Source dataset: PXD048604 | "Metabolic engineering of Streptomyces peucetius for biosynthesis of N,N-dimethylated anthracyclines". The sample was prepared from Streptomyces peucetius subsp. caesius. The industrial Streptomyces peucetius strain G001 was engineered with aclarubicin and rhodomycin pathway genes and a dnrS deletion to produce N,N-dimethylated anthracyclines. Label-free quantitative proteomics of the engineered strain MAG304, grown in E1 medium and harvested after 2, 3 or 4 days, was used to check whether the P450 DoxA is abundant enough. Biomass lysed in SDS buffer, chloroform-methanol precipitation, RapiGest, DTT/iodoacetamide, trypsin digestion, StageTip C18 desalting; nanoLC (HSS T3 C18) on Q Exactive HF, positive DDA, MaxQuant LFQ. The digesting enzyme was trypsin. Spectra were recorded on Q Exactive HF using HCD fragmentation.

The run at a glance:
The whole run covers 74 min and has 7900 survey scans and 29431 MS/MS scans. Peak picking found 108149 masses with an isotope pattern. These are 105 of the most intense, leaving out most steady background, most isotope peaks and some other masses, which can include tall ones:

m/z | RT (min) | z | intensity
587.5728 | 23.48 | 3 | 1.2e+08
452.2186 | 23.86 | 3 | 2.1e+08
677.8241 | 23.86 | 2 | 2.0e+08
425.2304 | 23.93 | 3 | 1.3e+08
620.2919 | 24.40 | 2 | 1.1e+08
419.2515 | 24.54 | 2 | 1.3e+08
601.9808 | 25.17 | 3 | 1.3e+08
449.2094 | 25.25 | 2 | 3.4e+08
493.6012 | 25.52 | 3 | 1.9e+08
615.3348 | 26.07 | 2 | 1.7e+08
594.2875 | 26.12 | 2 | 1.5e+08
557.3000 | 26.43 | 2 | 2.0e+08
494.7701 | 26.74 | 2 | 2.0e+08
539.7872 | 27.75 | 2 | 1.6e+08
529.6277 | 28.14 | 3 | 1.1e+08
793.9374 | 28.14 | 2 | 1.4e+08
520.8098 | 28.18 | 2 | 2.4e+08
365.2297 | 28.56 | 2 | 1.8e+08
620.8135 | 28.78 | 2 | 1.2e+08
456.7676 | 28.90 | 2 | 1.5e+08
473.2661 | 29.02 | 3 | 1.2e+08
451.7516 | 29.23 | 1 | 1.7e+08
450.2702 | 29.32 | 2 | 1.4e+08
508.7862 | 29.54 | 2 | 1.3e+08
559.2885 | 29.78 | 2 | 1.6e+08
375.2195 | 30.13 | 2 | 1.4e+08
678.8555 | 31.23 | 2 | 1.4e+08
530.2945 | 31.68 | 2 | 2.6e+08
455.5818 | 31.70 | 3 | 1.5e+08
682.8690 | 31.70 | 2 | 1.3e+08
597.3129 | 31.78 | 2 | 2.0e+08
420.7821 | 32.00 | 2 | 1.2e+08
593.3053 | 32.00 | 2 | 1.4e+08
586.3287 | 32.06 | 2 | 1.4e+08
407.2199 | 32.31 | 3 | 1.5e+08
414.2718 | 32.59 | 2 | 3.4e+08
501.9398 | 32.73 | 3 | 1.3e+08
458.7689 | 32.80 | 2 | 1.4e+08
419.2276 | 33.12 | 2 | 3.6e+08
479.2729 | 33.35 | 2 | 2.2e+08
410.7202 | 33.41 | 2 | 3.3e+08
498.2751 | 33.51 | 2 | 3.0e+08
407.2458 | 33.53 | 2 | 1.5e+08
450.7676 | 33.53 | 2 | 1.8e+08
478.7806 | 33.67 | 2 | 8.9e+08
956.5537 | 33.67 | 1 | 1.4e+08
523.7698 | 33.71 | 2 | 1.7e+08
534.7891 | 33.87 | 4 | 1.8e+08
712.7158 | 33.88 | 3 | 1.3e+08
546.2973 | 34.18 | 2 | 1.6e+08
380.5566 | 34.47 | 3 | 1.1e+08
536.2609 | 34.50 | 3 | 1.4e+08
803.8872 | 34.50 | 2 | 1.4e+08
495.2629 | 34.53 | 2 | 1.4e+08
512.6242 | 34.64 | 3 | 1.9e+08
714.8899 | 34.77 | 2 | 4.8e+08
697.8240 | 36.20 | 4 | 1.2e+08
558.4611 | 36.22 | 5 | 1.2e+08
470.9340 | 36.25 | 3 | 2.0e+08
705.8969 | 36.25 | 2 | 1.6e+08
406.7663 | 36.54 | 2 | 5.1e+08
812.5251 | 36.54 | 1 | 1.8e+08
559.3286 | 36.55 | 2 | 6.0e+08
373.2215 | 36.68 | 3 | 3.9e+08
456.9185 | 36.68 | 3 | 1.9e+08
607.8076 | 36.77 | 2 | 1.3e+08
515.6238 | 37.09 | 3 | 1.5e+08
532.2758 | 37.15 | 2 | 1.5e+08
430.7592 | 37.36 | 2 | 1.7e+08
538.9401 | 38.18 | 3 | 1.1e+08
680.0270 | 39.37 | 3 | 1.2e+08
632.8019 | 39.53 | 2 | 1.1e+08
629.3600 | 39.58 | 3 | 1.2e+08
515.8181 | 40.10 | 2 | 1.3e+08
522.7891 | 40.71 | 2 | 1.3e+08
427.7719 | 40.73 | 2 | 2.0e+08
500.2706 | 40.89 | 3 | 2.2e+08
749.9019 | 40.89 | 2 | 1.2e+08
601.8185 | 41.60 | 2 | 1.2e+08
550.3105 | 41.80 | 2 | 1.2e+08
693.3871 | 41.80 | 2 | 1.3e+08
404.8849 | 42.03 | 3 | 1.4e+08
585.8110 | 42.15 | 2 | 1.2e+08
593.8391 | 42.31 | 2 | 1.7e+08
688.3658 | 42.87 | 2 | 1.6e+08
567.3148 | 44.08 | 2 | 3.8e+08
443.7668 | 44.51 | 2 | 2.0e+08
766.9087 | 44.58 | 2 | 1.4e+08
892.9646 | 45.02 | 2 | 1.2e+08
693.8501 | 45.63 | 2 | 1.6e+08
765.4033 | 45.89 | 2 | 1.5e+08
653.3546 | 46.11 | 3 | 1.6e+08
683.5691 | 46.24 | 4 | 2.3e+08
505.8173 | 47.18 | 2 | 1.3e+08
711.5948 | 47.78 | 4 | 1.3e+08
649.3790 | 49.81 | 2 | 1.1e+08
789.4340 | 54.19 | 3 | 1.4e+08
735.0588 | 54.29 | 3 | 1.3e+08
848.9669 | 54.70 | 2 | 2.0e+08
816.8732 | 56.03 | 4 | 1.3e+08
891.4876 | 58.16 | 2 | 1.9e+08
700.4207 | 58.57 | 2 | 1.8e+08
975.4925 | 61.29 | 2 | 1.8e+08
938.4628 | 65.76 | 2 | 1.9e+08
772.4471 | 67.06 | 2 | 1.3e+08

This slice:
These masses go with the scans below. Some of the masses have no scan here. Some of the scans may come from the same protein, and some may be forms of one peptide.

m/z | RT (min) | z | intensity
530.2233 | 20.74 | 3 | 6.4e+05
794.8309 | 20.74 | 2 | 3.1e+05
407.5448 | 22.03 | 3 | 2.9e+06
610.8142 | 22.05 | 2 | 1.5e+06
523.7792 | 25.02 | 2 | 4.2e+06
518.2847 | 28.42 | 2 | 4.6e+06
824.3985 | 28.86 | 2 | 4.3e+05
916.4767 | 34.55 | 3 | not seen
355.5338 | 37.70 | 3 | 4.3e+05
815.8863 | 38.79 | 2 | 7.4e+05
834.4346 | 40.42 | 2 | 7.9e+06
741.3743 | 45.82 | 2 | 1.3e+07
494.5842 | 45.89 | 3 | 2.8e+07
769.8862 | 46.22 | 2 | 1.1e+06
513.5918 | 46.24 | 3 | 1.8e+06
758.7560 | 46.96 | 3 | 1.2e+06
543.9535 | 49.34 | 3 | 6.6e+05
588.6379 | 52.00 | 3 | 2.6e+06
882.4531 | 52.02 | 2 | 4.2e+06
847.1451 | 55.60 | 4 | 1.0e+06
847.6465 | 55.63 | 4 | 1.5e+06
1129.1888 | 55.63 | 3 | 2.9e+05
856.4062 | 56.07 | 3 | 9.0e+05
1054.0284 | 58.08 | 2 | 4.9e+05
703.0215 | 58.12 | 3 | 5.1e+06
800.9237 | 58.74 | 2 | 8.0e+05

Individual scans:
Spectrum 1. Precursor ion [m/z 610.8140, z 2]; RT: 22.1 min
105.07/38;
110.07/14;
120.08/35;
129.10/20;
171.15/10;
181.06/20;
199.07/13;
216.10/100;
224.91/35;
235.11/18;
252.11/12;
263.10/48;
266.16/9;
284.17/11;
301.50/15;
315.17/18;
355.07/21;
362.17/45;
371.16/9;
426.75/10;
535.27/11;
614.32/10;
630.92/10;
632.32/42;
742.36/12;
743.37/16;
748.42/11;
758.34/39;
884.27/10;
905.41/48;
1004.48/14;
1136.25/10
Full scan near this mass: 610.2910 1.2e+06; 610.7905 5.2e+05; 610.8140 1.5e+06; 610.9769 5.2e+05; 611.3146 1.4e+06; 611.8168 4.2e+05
Peak labels: Imm-H at 110.07 | Imm-F at 120.08 | y1-18 at 129.10 | a2 at 235.11 | b2 at 263.10 | y2-18 at 266.16 | y2 at 284.17 | b3 at 362.17 | y4 at 535.27 | y5 at 632.32 | y6-17 at 743.37
Assignment: FDVVQPHNHK
Certainty: secure
Probable co-eluting peptide: SQVFSEETHR (2+, m/z 610.29): b2 at 216.10 | b3 at 315.17 | y6 at 758.34 | y7 at 905.41 | y8 at 1004.48

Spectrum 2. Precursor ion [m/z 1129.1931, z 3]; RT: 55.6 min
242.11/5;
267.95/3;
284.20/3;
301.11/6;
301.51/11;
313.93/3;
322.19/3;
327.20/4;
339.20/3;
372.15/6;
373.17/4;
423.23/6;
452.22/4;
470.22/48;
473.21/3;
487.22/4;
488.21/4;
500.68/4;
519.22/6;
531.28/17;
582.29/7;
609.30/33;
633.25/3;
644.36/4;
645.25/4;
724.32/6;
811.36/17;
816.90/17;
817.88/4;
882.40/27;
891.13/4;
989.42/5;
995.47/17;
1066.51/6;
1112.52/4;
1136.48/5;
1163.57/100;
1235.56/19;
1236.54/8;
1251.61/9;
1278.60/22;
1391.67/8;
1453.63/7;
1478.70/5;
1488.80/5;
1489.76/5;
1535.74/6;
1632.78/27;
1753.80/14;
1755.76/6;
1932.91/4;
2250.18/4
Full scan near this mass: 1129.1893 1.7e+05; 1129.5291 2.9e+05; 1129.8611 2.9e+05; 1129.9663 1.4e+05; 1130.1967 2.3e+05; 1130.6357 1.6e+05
Peak labels: PGS internal at 242.11 | GAGD internal at 301.11 | y2 at 322.19 | GSLD internal at 373.17 | y3 at 423.23 | PGSLD internal at 470.22 | y11^2+ at 582.29 | y5 at 609.30 | b7 at 645.25 | y6 at 724.32 | y7 at 811.36 | y16^2+ at 816.90 | y8 at 882.40 | b10 at 989.42 | y9 at 995.47 | y10 at 1066.51 | b11 at 1136.48 | y11 at 1163.57 | b12 at 1235.56 | y12 at 1278.60 | y13 at 1391.67 | b14 at 1453.63 | y14 at 1478.70 | y15 at 1535.74 | y16 at 1632.78 | b18 at 1753.80 | y20 at 1932.91
Assignment: DGDKGGDKDTFVFAGAGDPGSLDPALASDGETFR
Certainty: secure

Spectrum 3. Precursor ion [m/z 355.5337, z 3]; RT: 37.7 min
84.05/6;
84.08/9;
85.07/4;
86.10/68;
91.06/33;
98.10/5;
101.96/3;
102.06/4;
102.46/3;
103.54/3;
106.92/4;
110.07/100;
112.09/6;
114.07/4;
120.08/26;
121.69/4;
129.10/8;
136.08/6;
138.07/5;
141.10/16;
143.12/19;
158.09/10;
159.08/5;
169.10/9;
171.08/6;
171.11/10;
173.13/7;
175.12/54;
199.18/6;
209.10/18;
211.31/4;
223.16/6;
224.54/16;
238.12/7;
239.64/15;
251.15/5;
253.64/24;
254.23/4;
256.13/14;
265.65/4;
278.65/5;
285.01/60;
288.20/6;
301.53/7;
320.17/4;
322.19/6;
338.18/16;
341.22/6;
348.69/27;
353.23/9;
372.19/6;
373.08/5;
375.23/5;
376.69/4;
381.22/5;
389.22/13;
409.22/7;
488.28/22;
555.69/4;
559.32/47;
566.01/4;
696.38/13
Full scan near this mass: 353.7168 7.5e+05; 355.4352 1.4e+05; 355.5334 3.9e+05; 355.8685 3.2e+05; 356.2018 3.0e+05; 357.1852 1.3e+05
Peak labels: Imm-R-17 at 112.09 | Imm-F at 120.08 | y1-17 at 158.09 | y1 at 175.12 | y4^2+ at 253.64 | b5-17^2+ at 320.17 | y2 at 322.19 | y6^2+ at 376.69 | y3 at 409.22 | b4 at 559.32
Assignment: RRVM(ox)PSFR
Certainty: uncertain

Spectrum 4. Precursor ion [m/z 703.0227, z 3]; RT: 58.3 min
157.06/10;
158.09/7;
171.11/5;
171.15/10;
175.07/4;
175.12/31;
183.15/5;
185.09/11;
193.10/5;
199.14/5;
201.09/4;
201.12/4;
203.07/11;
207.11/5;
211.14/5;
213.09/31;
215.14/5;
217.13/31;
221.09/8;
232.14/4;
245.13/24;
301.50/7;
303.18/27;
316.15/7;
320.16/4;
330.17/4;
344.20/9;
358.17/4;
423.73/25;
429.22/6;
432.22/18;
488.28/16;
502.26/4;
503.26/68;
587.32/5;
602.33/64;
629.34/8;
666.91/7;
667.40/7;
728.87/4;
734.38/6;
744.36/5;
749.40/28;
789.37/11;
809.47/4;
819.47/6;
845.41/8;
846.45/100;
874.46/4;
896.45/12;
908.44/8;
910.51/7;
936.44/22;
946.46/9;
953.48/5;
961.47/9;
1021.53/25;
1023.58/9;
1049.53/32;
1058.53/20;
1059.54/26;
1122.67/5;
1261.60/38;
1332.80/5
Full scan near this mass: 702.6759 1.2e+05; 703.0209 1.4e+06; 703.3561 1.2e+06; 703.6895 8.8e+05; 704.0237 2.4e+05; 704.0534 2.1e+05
Peak labels: y1-17 at 158.09 | VA internal at 171.11 | a2 at 175.07 | y1 at 175.12 | LP-28 internal at 183.15 | PD-28 internal at 185.09 | AE internal at 201.09 | b2 at 203.07 | LP internal at 211.14 | PD internal at 213.09 | LT internal at 215.14 | PF-28 internal at 217.13 | y2 at 232.14 | PF internal at 245.13 | y3 at 303.18 | b3 at 316.15 | DLT internal at 330.17 | PFV internal at 344.20 | y8^2+ at 423.73 | y4 at 432.22 | y5 at 503.26 | y6 at 602.33 | b13-18^2+ at 744.36 | y7 at 749.40 | b7 at 789.37 | y8 at 846.45 | y16^2+ at 896.45 | b8 at 936.44 | y9 at 961.47 | a9 at 1021.53 | b9 at 1049.53 | y10 at 1058.53 | b11 at 1261.60
Assignment: SDLTTDRFLPDPFVAEAGR
Certainty: secure
Probable co-eluting peptide: VVYADNDPIVLTHAEALLR (3+, m/z 703.72): b2 at 199.14 | y7 at 809.47 | y8 at 910.51 | y10 at 1122.67 | y12 at 1332.80

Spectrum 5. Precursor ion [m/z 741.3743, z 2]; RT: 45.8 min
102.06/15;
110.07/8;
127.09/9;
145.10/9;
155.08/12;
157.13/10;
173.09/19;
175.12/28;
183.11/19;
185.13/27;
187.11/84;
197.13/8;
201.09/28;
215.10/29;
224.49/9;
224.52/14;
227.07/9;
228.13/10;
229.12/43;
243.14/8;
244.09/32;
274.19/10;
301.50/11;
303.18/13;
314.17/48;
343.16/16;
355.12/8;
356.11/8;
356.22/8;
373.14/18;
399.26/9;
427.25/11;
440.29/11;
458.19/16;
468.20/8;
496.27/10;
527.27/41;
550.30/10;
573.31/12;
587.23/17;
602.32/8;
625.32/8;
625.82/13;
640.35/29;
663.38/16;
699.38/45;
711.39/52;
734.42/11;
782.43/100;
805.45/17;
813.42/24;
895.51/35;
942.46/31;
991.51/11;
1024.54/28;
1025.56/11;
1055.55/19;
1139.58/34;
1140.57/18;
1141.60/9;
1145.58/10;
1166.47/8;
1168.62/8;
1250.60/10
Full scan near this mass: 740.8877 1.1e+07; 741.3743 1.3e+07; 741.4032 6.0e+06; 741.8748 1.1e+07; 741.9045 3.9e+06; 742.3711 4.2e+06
Peak labels: Imm-E at 102.06 | Imm-H at 110.07 | y1 at 175.12 | a2 at 187.11 | b2 at 215.10 | VQ internal at 228.13 | EI internal at 243.14 | QD internal at 244.09 | y2 at 303.18 | b3 at 343.16 | QDE internal at 373.14 | b4 at 458.19 | y4 at 527.27 | b5 at 587.23 | y11-18^2+ at 625.32 | y11-17^2+ at 625.82 | y5 at 640.35 | y6 at 711.39 | y7 at 782.43 | y8 at 895.51 | y10 at 1139.58 | y11-17 at 1250.60
Assignment: DVQDEIAALSHQR
Certainty: secure
Probable co-eluting peptide: IAELLENPGIAADR (2+, m/z 741.41): b2 at 185.13 | b3 at 314.17 | b4 at 427.25 | y7 at 699.38 | y8 at 813.42 | y9 at 942.46 | y10 at 1055.55

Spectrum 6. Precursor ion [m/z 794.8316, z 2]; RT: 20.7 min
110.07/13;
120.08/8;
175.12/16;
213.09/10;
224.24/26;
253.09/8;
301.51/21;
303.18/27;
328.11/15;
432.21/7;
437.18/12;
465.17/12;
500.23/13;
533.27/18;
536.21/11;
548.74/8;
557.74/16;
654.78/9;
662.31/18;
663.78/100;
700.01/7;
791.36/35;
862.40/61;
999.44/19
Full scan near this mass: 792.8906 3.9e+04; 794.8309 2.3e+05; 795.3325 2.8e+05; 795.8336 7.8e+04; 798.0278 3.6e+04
Peak labels: Imm-H at 110.07 | Imm-F at 120.08 | y1 at 175.12 | DP internal at 213.09 | DH internal at 253.09 | y2 at 303.18 | DPD internal at 328.11 | PDDH internal at 465.17 | y8^2+ at 500.23 | y4 at 533.27 | PDDHA internal at 536.21 | y9-18^2+ at 548.74 | y9^2+ at 557.74 | y11-18^2+ at 654.78 | y5 at 662.31 | y11^2+ at 663.78 | y6 at 791.36 | y7 at 862.40 | y8 at 999.44
Assignment: FDPDDHAEETEQR
Certainty: secure

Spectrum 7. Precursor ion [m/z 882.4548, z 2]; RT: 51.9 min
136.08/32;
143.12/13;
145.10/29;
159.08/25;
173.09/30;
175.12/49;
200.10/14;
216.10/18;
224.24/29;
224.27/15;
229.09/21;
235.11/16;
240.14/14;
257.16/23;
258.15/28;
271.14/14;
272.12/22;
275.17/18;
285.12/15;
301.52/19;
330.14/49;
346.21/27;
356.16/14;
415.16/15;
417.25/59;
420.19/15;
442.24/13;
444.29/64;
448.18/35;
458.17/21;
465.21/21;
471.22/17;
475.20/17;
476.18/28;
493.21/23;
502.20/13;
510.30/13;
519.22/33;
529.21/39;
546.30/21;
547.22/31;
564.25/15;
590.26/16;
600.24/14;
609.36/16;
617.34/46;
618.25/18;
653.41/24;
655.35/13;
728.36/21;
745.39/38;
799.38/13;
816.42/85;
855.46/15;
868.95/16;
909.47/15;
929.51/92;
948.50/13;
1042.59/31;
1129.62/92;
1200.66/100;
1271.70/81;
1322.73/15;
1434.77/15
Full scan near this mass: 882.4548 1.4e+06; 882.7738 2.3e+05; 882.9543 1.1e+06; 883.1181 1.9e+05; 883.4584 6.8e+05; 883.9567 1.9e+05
Peak labels: Imm-Y at 136.08 | b2 at 159.08 | AQ internal at 200.10 | b3 at 216.10 | GGN internal at 229.09 | YA internal at 235.11 | y2-18 at 257.16 | y2-17 at 258.15 | AQA internal at 271.14 | AEA internal at 272.12 | y2 at 275.17 | b4 at 330.14 | y3 at 346.21 | y4 at 417.25 | NYAA internal at 420.19 | a5 at 465.21 | b5-18 at 475.20 | b5-17 at 476.18 | b5 at 493.21 | y5 at 546.30 | b6-17 at 547.22 | b6 at 564.25 | y6 at 617.34 | b7-17 at 618.25 | y7-17 at 728.36 | y7 at 745.39 | y8-17 at 799.38 | y8 at 816.42 | y9 at 929.51 | y10 at 1042.59 | y11 at 1129.62 | y12 at 1200.66 | y13 at 1271.70 | y14 at 1434.77
Assignment: TGGNYAASLLAQAEAAQK
Certainty: secure

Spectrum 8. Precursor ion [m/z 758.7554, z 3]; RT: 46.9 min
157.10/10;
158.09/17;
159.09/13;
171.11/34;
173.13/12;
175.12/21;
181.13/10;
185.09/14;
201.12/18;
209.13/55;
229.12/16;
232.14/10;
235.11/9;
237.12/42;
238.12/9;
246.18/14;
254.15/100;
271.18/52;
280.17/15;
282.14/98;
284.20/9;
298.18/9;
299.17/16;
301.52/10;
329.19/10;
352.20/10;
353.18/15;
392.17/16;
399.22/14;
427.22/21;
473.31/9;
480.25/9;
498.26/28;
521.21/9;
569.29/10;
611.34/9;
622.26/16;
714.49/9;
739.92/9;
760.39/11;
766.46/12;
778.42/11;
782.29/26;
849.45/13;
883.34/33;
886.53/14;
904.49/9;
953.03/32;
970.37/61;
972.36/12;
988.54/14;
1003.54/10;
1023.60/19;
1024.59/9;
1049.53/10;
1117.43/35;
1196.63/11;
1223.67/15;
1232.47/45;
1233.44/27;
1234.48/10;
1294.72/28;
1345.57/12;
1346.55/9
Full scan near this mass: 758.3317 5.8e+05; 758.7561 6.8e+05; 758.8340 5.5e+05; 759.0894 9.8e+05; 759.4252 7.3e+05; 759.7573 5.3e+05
Peak labels: none
Assignment: unassigned
Some peaks fit a peptide that may have been co-isolated: GILDFSTC(cam)TEC(cam)GR (2+, m/z 758.33): b2 at 171.11 | y1 at 175.12 | y2 at 232.14 | b3 at 284.20 | y3 at 392.17 | b4 at 399.22 | y4 at 521.21 | y5 at 622.26 | y6 at 782.29 | y7 at 883.34 | y8 at 970.37 | y9 at 1117.43 | y10 at 1232.47

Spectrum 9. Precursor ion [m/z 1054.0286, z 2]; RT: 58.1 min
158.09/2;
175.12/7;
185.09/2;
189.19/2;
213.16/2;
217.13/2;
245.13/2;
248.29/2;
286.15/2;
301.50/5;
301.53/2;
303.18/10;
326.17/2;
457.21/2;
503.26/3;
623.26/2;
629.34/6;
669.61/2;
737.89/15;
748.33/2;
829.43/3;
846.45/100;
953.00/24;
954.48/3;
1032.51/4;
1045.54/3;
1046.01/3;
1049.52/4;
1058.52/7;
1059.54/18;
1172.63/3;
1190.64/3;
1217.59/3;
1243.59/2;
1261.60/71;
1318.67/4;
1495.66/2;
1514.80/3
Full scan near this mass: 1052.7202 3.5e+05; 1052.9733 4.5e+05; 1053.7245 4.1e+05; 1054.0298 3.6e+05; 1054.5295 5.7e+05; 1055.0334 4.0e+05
Same neutral mass as scan 4, in a different charge state and at about the same time. Recurring here: scan 4's b9, b11, y1, y3, y5, y8 and y10.
Peak labels: y1-17 at 158.09 | y1 at 175.12 | PF-28 internal at 217.13 | PF internal at 245.13 | y3-17 at 286.15 | y3 at 303.18 | PDPF internal at 457.21 | y5 at 503.26 | y13^2+ at 737.89 | y8 at 846.45 | y17^2+ at 953.00 | b9-17 at 1032.51 | b9 at 1049.52 | y10 at 1058.52 | b11-18 at 1243.59 | b11 at 1261.60 | y12 at 1318.67
Assignment: SDLTTDRFLPDPFVAEAGR
Certainty: probable

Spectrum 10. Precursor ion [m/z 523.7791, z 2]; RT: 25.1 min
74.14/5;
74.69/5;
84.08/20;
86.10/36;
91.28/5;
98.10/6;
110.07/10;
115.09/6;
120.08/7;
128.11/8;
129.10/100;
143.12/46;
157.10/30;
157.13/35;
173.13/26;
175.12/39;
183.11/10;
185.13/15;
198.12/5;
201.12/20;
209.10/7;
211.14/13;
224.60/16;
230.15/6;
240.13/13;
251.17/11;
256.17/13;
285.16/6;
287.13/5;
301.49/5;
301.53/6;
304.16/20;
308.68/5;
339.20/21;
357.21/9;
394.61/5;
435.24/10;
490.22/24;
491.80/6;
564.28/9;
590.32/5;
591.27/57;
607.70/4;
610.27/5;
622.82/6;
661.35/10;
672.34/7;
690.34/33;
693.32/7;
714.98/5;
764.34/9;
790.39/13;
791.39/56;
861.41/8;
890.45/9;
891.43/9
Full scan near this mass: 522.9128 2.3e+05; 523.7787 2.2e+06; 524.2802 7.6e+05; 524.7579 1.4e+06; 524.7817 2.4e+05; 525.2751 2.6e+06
Peak labels: a2 at 129.10 | b2 at 157.10 | VT-28 internal at 173.13 | y1 at 175.12 | VT-18 internal at 183.11 | VT internal at 201.12 | b3 at 256.17 | y2-17 at 287.13 | y2 at 304.16 | b4-18 at 339.20 | b4 at 357.21 | y4 at 490.22 | y5 at 591.27 | y6-18 at 672.34 | y6 at 690.34 | y7 at 791.39 | y8 at 890.45
Assignment: GVVTVTGEER
Certainty: secure

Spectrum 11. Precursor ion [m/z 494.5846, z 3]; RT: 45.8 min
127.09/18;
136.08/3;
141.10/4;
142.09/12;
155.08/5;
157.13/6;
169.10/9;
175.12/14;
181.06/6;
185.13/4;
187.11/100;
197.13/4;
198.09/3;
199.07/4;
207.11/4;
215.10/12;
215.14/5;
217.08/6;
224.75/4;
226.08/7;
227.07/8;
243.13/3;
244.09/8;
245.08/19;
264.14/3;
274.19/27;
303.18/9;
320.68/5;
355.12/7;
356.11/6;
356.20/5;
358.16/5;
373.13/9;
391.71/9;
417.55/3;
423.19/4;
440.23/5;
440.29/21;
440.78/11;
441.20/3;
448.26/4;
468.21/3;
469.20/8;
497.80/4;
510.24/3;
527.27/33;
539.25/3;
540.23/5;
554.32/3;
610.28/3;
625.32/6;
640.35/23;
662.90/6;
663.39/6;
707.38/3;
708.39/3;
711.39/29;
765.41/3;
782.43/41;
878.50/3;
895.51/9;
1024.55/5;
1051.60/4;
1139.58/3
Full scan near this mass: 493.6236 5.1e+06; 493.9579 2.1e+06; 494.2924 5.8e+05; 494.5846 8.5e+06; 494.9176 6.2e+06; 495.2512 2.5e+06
The same neutral mass as scan 5, in a different charge state and at about the same time. The peaks in common include scan 5's y1, y2, y4, y5, y6, y7, y8 and y10.
Peak labels: IA-28 internal at 157.13 | y1 at 175.12 | IA internal at 185.13 | a2 at 187.11 | b2 at 215.10 | EI-28 internal at 215.14 | DE-28 internal at 217.08 | DE-18 internal at 227.07 | EI internal at 243.13 | QD internal at 244.09 | DE internal at 245.08 | y4^2+ at 264.14 | y2 at 303.18 | y5^2+ at 320.68 | QDE-18 internal at 355.12 | y6^2+ at 356.20 | DEI internal at 358.16 | QDE internal at 373.13 | y7^2+ at 391.71 | y8^2+ at 448.26 | y4-17 at 510.24 | y4 at 527.27 | y11-18^2+ at 625.32 | y5 at 640.35 | y6 at 711.39 | y7 at 782.43 | y8-17 at 878.50 | y8 at 895.51 | y9 at 1024.55 | y10 at 1139.58
Assignment: DVQDEIAALSHQR
Certainty: secure

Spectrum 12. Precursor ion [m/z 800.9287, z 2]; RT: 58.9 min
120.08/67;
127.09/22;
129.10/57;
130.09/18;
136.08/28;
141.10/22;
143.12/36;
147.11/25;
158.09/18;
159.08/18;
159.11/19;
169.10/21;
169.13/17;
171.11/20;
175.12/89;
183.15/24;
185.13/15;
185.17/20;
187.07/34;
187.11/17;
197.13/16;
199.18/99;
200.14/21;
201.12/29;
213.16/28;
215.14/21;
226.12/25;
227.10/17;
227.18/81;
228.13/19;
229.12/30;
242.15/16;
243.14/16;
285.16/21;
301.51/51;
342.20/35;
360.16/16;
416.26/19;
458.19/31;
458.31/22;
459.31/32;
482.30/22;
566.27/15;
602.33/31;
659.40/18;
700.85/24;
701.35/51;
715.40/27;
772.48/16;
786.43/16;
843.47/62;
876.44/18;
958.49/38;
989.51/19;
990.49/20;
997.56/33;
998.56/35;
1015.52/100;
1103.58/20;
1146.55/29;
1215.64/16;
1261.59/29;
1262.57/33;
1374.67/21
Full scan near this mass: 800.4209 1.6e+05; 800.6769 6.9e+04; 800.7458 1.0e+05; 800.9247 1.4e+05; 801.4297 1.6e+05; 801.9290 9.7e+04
Peak labels: y1-17 at 158.09 | y1 at 175.12 | a2 at 199.18 | b2 at 227.18 | GAL internal at 242.15 | LLD internal at 342.20 | LDM internal at 360.16 | y3 at 416.26 | y5 at 602.33 | y6 at 715.40 | y8 at 843.47 | y9 at 958.49 | y10 at 1015.52 | y11 at 1146.55 | y12 at 1261.59 | y13 at 1374.67
Assignment: LLLDMGN(deam)GALGELQR
Certainty: probable

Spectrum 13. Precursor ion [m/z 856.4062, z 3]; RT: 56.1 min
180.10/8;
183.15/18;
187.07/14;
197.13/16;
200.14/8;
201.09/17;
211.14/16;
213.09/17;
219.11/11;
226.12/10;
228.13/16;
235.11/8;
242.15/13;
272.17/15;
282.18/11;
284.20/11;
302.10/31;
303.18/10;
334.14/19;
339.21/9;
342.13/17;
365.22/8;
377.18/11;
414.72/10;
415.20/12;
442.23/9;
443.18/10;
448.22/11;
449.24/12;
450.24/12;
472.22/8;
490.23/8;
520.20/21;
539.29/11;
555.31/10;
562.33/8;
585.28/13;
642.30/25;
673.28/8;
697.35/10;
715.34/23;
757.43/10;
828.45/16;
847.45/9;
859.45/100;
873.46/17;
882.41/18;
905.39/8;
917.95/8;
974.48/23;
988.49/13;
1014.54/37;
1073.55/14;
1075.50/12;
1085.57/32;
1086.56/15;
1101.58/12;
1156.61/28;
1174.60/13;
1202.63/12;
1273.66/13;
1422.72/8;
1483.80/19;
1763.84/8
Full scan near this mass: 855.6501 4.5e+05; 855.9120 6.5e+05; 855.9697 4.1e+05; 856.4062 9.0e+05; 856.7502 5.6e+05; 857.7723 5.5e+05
Peak labels: b2 at 187.07 | LAP internal at 282.18 | AVL internal at 284.20 | b3 at 302.10 | ADF internal at 334.14 | PDE internal at 342.13 | y3 at 449.24 | b5 at 520.20 | y4 at 562.33 | y7 at 859.45 | y15^2+ at 882.41 | y16^2+ at 917.95 | y8 at 974.48 | y9 at 1073.55 | y10 at 1174.60 | y12 at 1422.72 | y15 at 1763.84
Assignment: DADFAVLAPDETFTVDPAELHHR at M+1
Certainty: probable

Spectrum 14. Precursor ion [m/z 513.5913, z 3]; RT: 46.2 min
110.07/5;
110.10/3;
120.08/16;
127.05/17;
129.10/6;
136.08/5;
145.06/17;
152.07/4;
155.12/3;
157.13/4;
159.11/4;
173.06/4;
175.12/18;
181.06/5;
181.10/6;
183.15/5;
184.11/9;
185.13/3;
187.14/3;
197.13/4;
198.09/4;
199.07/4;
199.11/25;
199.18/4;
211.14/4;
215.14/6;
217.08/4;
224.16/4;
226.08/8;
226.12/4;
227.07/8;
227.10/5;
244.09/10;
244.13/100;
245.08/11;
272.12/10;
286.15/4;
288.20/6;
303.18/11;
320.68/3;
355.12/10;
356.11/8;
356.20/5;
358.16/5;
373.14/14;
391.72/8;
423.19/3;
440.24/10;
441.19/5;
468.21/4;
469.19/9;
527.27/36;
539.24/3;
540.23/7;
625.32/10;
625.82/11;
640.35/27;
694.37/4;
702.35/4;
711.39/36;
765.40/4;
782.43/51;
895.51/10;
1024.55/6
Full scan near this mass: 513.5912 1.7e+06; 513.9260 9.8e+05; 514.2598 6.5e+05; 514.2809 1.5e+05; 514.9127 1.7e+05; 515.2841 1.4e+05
Relative to scan 5, this peptide measures about 57.02 Da heavier. The peaks in common include scan 5's y1, y2, y4, y5, y6, y7 and y8. Shifted by that mass: that scan's b2 to 272.12.
Peak labels: Imm-H at 110.07 | a1 at 145.06 | IA-28 internal at 157.13 | b1 at 173.06 | y1 at 175.12 | IA internal at 185.13 | DE-28 internal at 217.08 | DE-18 internal at 227.07 | QD internal at 244.09 | a2 at 244.13 | DE internal at 245.08 | b2 at 272.12 | y2-17 at 286.15 | y2 at 303.18 | y5^2+ at 320.68 | QDE-18 internal at 355.12 | y6^2+ at 356.20 | DEI internal at 358.16 | QDE internal at 373.14 | y7^2+ at 391.72 | y3 at 440.24 | y4 at 527.27 | y11-18^2+ at 625.32 | y11-17^2+ at 625.82 | y5 at 640.35 | y6-17 at 694.37 | y6 at 711.39 | y7-17 at 765.40 | y7 at 782.43 | y8 at 895.51 | y9 at 1024.55
Assignment: (cam)-DVQDEIAALSHQR
Certainty: probable

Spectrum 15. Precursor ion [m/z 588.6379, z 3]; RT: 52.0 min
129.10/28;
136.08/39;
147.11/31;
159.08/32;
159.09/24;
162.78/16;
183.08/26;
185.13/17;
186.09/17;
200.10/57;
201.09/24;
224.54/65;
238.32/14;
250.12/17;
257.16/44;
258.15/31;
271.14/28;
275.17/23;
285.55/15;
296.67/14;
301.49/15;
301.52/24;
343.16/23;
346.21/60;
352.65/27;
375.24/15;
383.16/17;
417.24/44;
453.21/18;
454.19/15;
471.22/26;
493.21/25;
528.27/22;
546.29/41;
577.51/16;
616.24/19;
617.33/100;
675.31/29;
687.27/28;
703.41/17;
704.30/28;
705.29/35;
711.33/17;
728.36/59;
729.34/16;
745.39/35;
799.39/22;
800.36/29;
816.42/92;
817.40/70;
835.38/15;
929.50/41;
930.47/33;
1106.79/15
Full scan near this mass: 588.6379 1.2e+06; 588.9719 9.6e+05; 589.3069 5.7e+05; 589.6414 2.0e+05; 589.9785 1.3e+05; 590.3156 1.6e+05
Same neutral mass as scan 7, in a different charge state and at about the same time. Shared peaks include scan 7's y2, y3, y4, y5, y6, y7, y8 and y9.
Peak labels: y1-18 at 129.10 | Imm-Y at 136.08 | y1 at 147.11 | b2 at 159.08 | AE-18 internal at 183.08 | LA internal at 185.13 | AQ internal at 200.10 | AE internal at 201.09 | y2-18 at 257.16 | y2-17 at 258.15 | AQA internal at 271.14 | y2 at 275.17 | AEAA internal at 343.16 | y3 at 346.21 | y4 at 417.24 | b5 at 493.21 | y5-18 at 528.27 | y5 at 546.29 | y6 at 617.33 | b8-18 at 704.30 | b8-17 at 705.29 | y7-17 at 728.36 | y7 at 745.39 | y8-17 at 799.39 | y8 at 816.42 | b9 at 835.38 | y9 at 929.50 | b10-18 at 930.47
Assignment: TGGNYAASLLAQAEAAQK
Certainty: secure

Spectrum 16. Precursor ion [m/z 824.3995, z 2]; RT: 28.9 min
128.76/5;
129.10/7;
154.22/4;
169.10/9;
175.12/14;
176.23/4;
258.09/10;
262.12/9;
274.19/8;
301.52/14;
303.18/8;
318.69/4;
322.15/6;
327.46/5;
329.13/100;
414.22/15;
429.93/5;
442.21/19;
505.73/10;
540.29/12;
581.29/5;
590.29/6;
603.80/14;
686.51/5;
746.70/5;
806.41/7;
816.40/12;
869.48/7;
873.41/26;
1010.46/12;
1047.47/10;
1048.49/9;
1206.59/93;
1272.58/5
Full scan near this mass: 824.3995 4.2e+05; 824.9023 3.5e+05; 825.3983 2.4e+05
Peak labels: PA internal at 169.10 | y1 at 175.12 | b2 at 258.09 | y2 at 303.18 | b3 at 329.13 | y3-18 at 414.22 | b4 at 442.21 | y9^2+ at 505.73 | y5 at 590.29 | y11^2+ at 603.80 | y7 at 816.40 | y8 at 873.41 | y9 at 1010.46 | y11 at 1206.59
Assignment: C(cam)PAIPVHGPEGTEQR
Certainty: secure

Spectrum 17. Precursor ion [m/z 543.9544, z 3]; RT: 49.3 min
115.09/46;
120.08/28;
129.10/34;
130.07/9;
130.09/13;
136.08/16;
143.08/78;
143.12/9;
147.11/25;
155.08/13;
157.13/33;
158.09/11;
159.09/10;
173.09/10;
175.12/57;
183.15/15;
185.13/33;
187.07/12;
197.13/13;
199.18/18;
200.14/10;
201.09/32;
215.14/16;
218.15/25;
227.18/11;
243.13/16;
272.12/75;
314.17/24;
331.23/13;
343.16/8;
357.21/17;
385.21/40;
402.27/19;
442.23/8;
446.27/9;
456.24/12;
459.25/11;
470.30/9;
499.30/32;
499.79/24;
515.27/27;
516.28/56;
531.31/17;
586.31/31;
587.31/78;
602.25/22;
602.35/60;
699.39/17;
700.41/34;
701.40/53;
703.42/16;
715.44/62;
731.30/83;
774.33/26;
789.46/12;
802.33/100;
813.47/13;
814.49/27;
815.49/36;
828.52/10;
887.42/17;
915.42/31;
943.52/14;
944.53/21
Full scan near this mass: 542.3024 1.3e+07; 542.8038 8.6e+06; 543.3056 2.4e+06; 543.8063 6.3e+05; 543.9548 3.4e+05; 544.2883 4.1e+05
Peak labels: y1-18 at 129.10 | y1-17 at 130.09 | y1 at 147.11 | y2-18 at 200.14 | y2 at 218.15 | AEA internal at 272.12 | EAI internal at 314.17 | y3 at 331.23 | LAEA internal at 385.21 | y4 at 402.27 | y5 at 531.31 | b6 at 602.25 | y6 at 602.35 | y7 at 715.44 | b7 at 731.30 | a8 at 774.33 | b8 at 802.33 | y8 at 828.52 | a9 at 887.42 | b9 at 915.42
Assignment: RSDADGEAILAEALAK
Certainty: secure

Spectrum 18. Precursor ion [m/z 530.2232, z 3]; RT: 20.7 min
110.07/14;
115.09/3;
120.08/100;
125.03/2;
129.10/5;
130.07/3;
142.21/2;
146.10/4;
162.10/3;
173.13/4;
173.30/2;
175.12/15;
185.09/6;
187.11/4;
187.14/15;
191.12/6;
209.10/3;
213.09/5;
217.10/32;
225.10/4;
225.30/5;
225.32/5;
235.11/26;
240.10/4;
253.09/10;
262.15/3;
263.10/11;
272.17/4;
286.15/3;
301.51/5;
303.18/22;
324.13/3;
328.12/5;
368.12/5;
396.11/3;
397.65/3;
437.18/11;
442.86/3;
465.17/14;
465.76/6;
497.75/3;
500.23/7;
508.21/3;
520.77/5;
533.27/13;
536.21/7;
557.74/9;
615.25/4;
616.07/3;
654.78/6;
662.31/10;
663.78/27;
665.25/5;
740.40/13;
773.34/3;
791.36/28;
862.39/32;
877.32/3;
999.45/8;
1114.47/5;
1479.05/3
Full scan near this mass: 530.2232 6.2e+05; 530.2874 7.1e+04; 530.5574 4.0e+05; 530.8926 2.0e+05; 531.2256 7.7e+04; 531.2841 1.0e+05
Same neutral mass as scan 6, at another charge and at about the same time. Recurring here: that scan's y4, y5, y6, y7, y8, y8^2+, y9^2+ and y11^2+.
Peak labels: Imm-H at 110.07 | Imm-F at 120.08 | y1 at 175.12 | DP-28 internal at 185.09 | HA internal at 209.10 | DP internal at 213.09 | DH-28 internal at 225.10 | a2 at 235.11 | DH internal at 253.09 | b2 at 263.10 | y2-17 at 286.15 | y2 at 303.18 | DHA internal at 324.13 | DPD internal at 328.12 | DDH internal at 368.12 | y11^3+ at 442.86 | PDDH internal at 465.17 | y8^2+ at 500.23 | y4 at 533.27 | PDDHA internal at 536.21 | y9^2+ at 557.74 | y10^2+ at 615.25 | y11-18^2+ at 654.78 | y5 at 662.31 | y11^2+ at 663.78 | PDDHAE internal at 665.25 | y6-18 at 773.34 | y6 at 791.36 | y7 at 862.39 | y8 at 999.45
Assignment: FDPDDHAEETEQR
Certainty: secure

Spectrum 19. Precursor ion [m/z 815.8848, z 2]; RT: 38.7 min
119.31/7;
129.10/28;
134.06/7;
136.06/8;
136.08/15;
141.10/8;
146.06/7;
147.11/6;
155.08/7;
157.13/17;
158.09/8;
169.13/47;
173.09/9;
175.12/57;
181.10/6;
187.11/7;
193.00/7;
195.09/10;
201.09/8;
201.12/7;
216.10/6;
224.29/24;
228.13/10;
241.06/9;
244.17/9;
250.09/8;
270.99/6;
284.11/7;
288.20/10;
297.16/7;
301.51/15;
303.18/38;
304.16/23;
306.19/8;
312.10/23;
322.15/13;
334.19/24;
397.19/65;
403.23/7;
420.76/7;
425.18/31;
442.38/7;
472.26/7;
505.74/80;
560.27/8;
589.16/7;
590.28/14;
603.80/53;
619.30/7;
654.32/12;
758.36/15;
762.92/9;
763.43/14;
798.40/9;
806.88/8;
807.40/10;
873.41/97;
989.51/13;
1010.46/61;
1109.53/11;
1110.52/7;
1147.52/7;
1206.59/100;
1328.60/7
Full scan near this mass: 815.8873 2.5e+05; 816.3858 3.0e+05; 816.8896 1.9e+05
Relative to scan 16, the neutral mass is about 17.03 Da lighter. The peaks in common include scan 16's y1, y2, y5, y8, y9, y9^2+, y11 and y11^2+. Shifted by that mass: scan 16's b2 to 241.06, b3 to 312.10, b4 to 425.18.
Peak labels: GP internal at 155.08 | y1-17 at 158.09 | y1 at 175.12 | HG internal at 195.09 | b2 at 241.06 | a3 at 284.11 | y2 at 303.18 | b3 at 312.10 | PVH internal at 334.19 | a4 at 397.19 | b4 at 425.18 | y9^2+ at 505.74 | y5 at 590.28 | y11^2+ at 603.80 | b7 at 758.36 | precursor-18^2+ at 806.88 | y8 at 873.41 | y9 at 1010.46 | y10 at 1109.53 | y11 at 1206.59 | b13 at 1328.60
Assignment: C(pyrocam)PAIPVHGPEGTEQR
Certainty: favoured

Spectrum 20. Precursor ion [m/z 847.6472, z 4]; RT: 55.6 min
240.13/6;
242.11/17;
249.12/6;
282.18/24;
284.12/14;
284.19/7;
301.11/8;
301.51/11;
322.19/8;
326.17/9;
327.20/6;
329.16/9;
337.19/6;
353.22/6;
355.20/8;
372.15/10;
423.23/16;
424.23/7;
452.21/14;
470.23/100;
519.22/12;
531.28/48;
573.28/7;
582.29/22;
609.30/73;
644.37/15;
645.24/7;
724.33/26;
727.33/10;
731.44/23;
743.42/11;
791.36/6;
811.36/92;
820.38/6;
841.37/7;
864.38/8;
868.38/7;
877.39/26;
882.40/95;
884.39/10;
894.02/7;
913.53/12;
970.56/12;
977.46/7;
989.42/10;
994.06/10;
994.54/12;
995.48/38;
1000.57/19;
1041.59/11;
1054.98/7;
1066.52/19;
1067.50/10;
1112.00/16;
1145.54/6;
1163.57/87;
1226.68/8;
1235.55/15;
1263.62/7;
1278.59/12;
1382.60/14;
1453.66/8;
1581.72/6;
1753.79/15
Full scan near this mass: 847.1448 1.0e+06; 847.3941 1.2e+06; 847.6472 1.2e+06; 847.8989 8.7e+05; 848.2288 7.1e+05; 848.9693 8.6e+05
Peak labels: PGS internal at 242.11 | TF internal at 249.12 | PAL internal at 282.18 | DPA internal at 284.12 | GAGD internal at 301.11 | y2 at 322.19 | LDP internal at 326.17 | PALA internal at 353.22 | PGSL internal at 355.20 | y3 at 423.23 | PGSLD internal at 470.23 | y11^2+ at 582.29 | y5 at 609.30 | b7 at 645.24 | y6 at 724.33 | b14^2+ at 727.33 | b16^2+ at 791.36 | y7 at 811.36 | y8-18 at 864.38 | b18-18^2+ at 868.38 | b18^2+ at 877.39 | y8 at 882.40 | y9-18 at 977.46 | b10 at 989.42 | y9 at 995.48 | y10 at 1066.52 | b23^2+ at 1112.00 | y11 at 1163.57 | b12 at 1235.55 | y12 at 1278.59 | b14 at 1453.66 | b16 at 1581.72
Assignment: DGDKGGDKDTFVFAGAGDPGSLDPALASDGETFR at M+2
Certainty: secure

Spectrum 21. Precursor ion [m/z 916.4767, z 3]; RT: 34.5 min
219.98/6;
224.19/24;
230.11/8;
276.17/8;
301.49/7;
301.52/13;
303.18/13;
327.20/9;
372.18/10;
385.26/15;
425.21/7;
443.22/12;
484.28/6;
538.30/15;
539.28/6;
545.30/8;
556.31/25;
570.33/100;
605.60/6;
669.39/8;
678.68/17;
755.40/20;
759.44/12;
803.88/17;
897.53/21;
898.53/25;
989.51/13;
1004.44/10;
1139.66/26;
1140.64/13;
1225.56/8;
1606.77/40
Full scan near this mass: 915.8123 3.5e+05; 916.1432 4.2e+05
Peak labels: none
Assignment: no reliable match

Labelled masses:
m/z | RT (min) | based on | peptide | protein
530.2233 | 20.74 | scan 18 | FDPDDHAEETEQR | -
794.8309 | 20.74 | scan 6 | FDPDDHAEETEQR | -
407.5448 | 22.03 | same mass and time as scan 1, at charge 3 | FDVVQPHNHK | -
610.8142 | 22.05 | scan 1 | FDVVQPHNHK | -
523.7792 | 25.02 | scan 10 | GVVTVTGEER | -
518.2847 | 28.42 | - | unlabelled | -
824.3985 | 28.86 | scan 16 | C(cam)PAIPVHGPEGTEQR | MBL fold metallo-hydrolase (A0ABY6I5Q9)
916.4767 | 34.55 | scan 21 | unlabelled | -
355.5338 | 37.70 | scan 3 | RRVM(ox)PSFR (only a guess) | -
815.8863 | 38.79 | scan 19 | C(pyrocam)PAIPVHGPEGTEQR (uncertain) | MBL fold metallo-hydrolase (A0ABY6I5Q9), if the peptide is right
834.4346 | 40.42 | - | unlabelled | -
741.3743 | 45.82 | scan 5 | DVQDEIAALSHQR | -
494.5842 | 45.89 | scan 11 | DVQDEIAALSHQR | -
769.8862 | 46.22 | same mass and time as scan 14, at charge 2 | (cam)-DVQDEIAALSHQR | -
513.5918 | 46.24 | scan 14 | (cam)-DVQDEIAALSHQR | -
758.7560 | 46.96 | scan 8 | unlabelled | -
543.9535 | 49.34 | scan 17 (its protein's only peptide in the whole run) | RSDADGEAILAEALAK | rbpA (rests on one peptide)
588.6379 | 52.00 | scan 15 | TGGNYAASLLAQAEAAQK | -
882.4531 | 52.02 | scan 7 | TGGNYAASLLAQAEAAQK | -
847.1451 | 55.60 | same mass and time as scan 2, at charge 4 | DGDKGGDKDTFVFAGAGDPGSLDPALASDGETFR | -
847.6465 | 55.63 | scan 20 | DGDKGGDKDTFVFAGAGDPGSLDPALASDGETFR at M+2 | -
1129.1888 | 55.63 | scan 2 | DGDKGGDKDTFVFAGAGDPGSLDPALASDGETFR | -
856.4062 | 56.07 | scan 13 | DADFAVLAPDETFTVDPAELHHR at M+1 | -
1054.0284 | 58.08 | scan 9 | SDLTTDRFLPDPFVAEAGR | -
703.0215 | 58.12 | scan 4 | SDLTTDRFLPDPFVAEAGR | -
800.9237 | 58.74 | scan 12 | LLLDMGN(deam)GALGELQR | MBL fold metallo-hydrolase (A0ABY6I5Q9)

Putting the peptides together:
- Scans 12 and 16: 2 peptides of MBL fold metallo-hydrolase (OGH68_13185, A0ABY6I5Q9). These scans cover residues 31-45 and 84-98 of its 250 residues. Scan 19 may belong here too.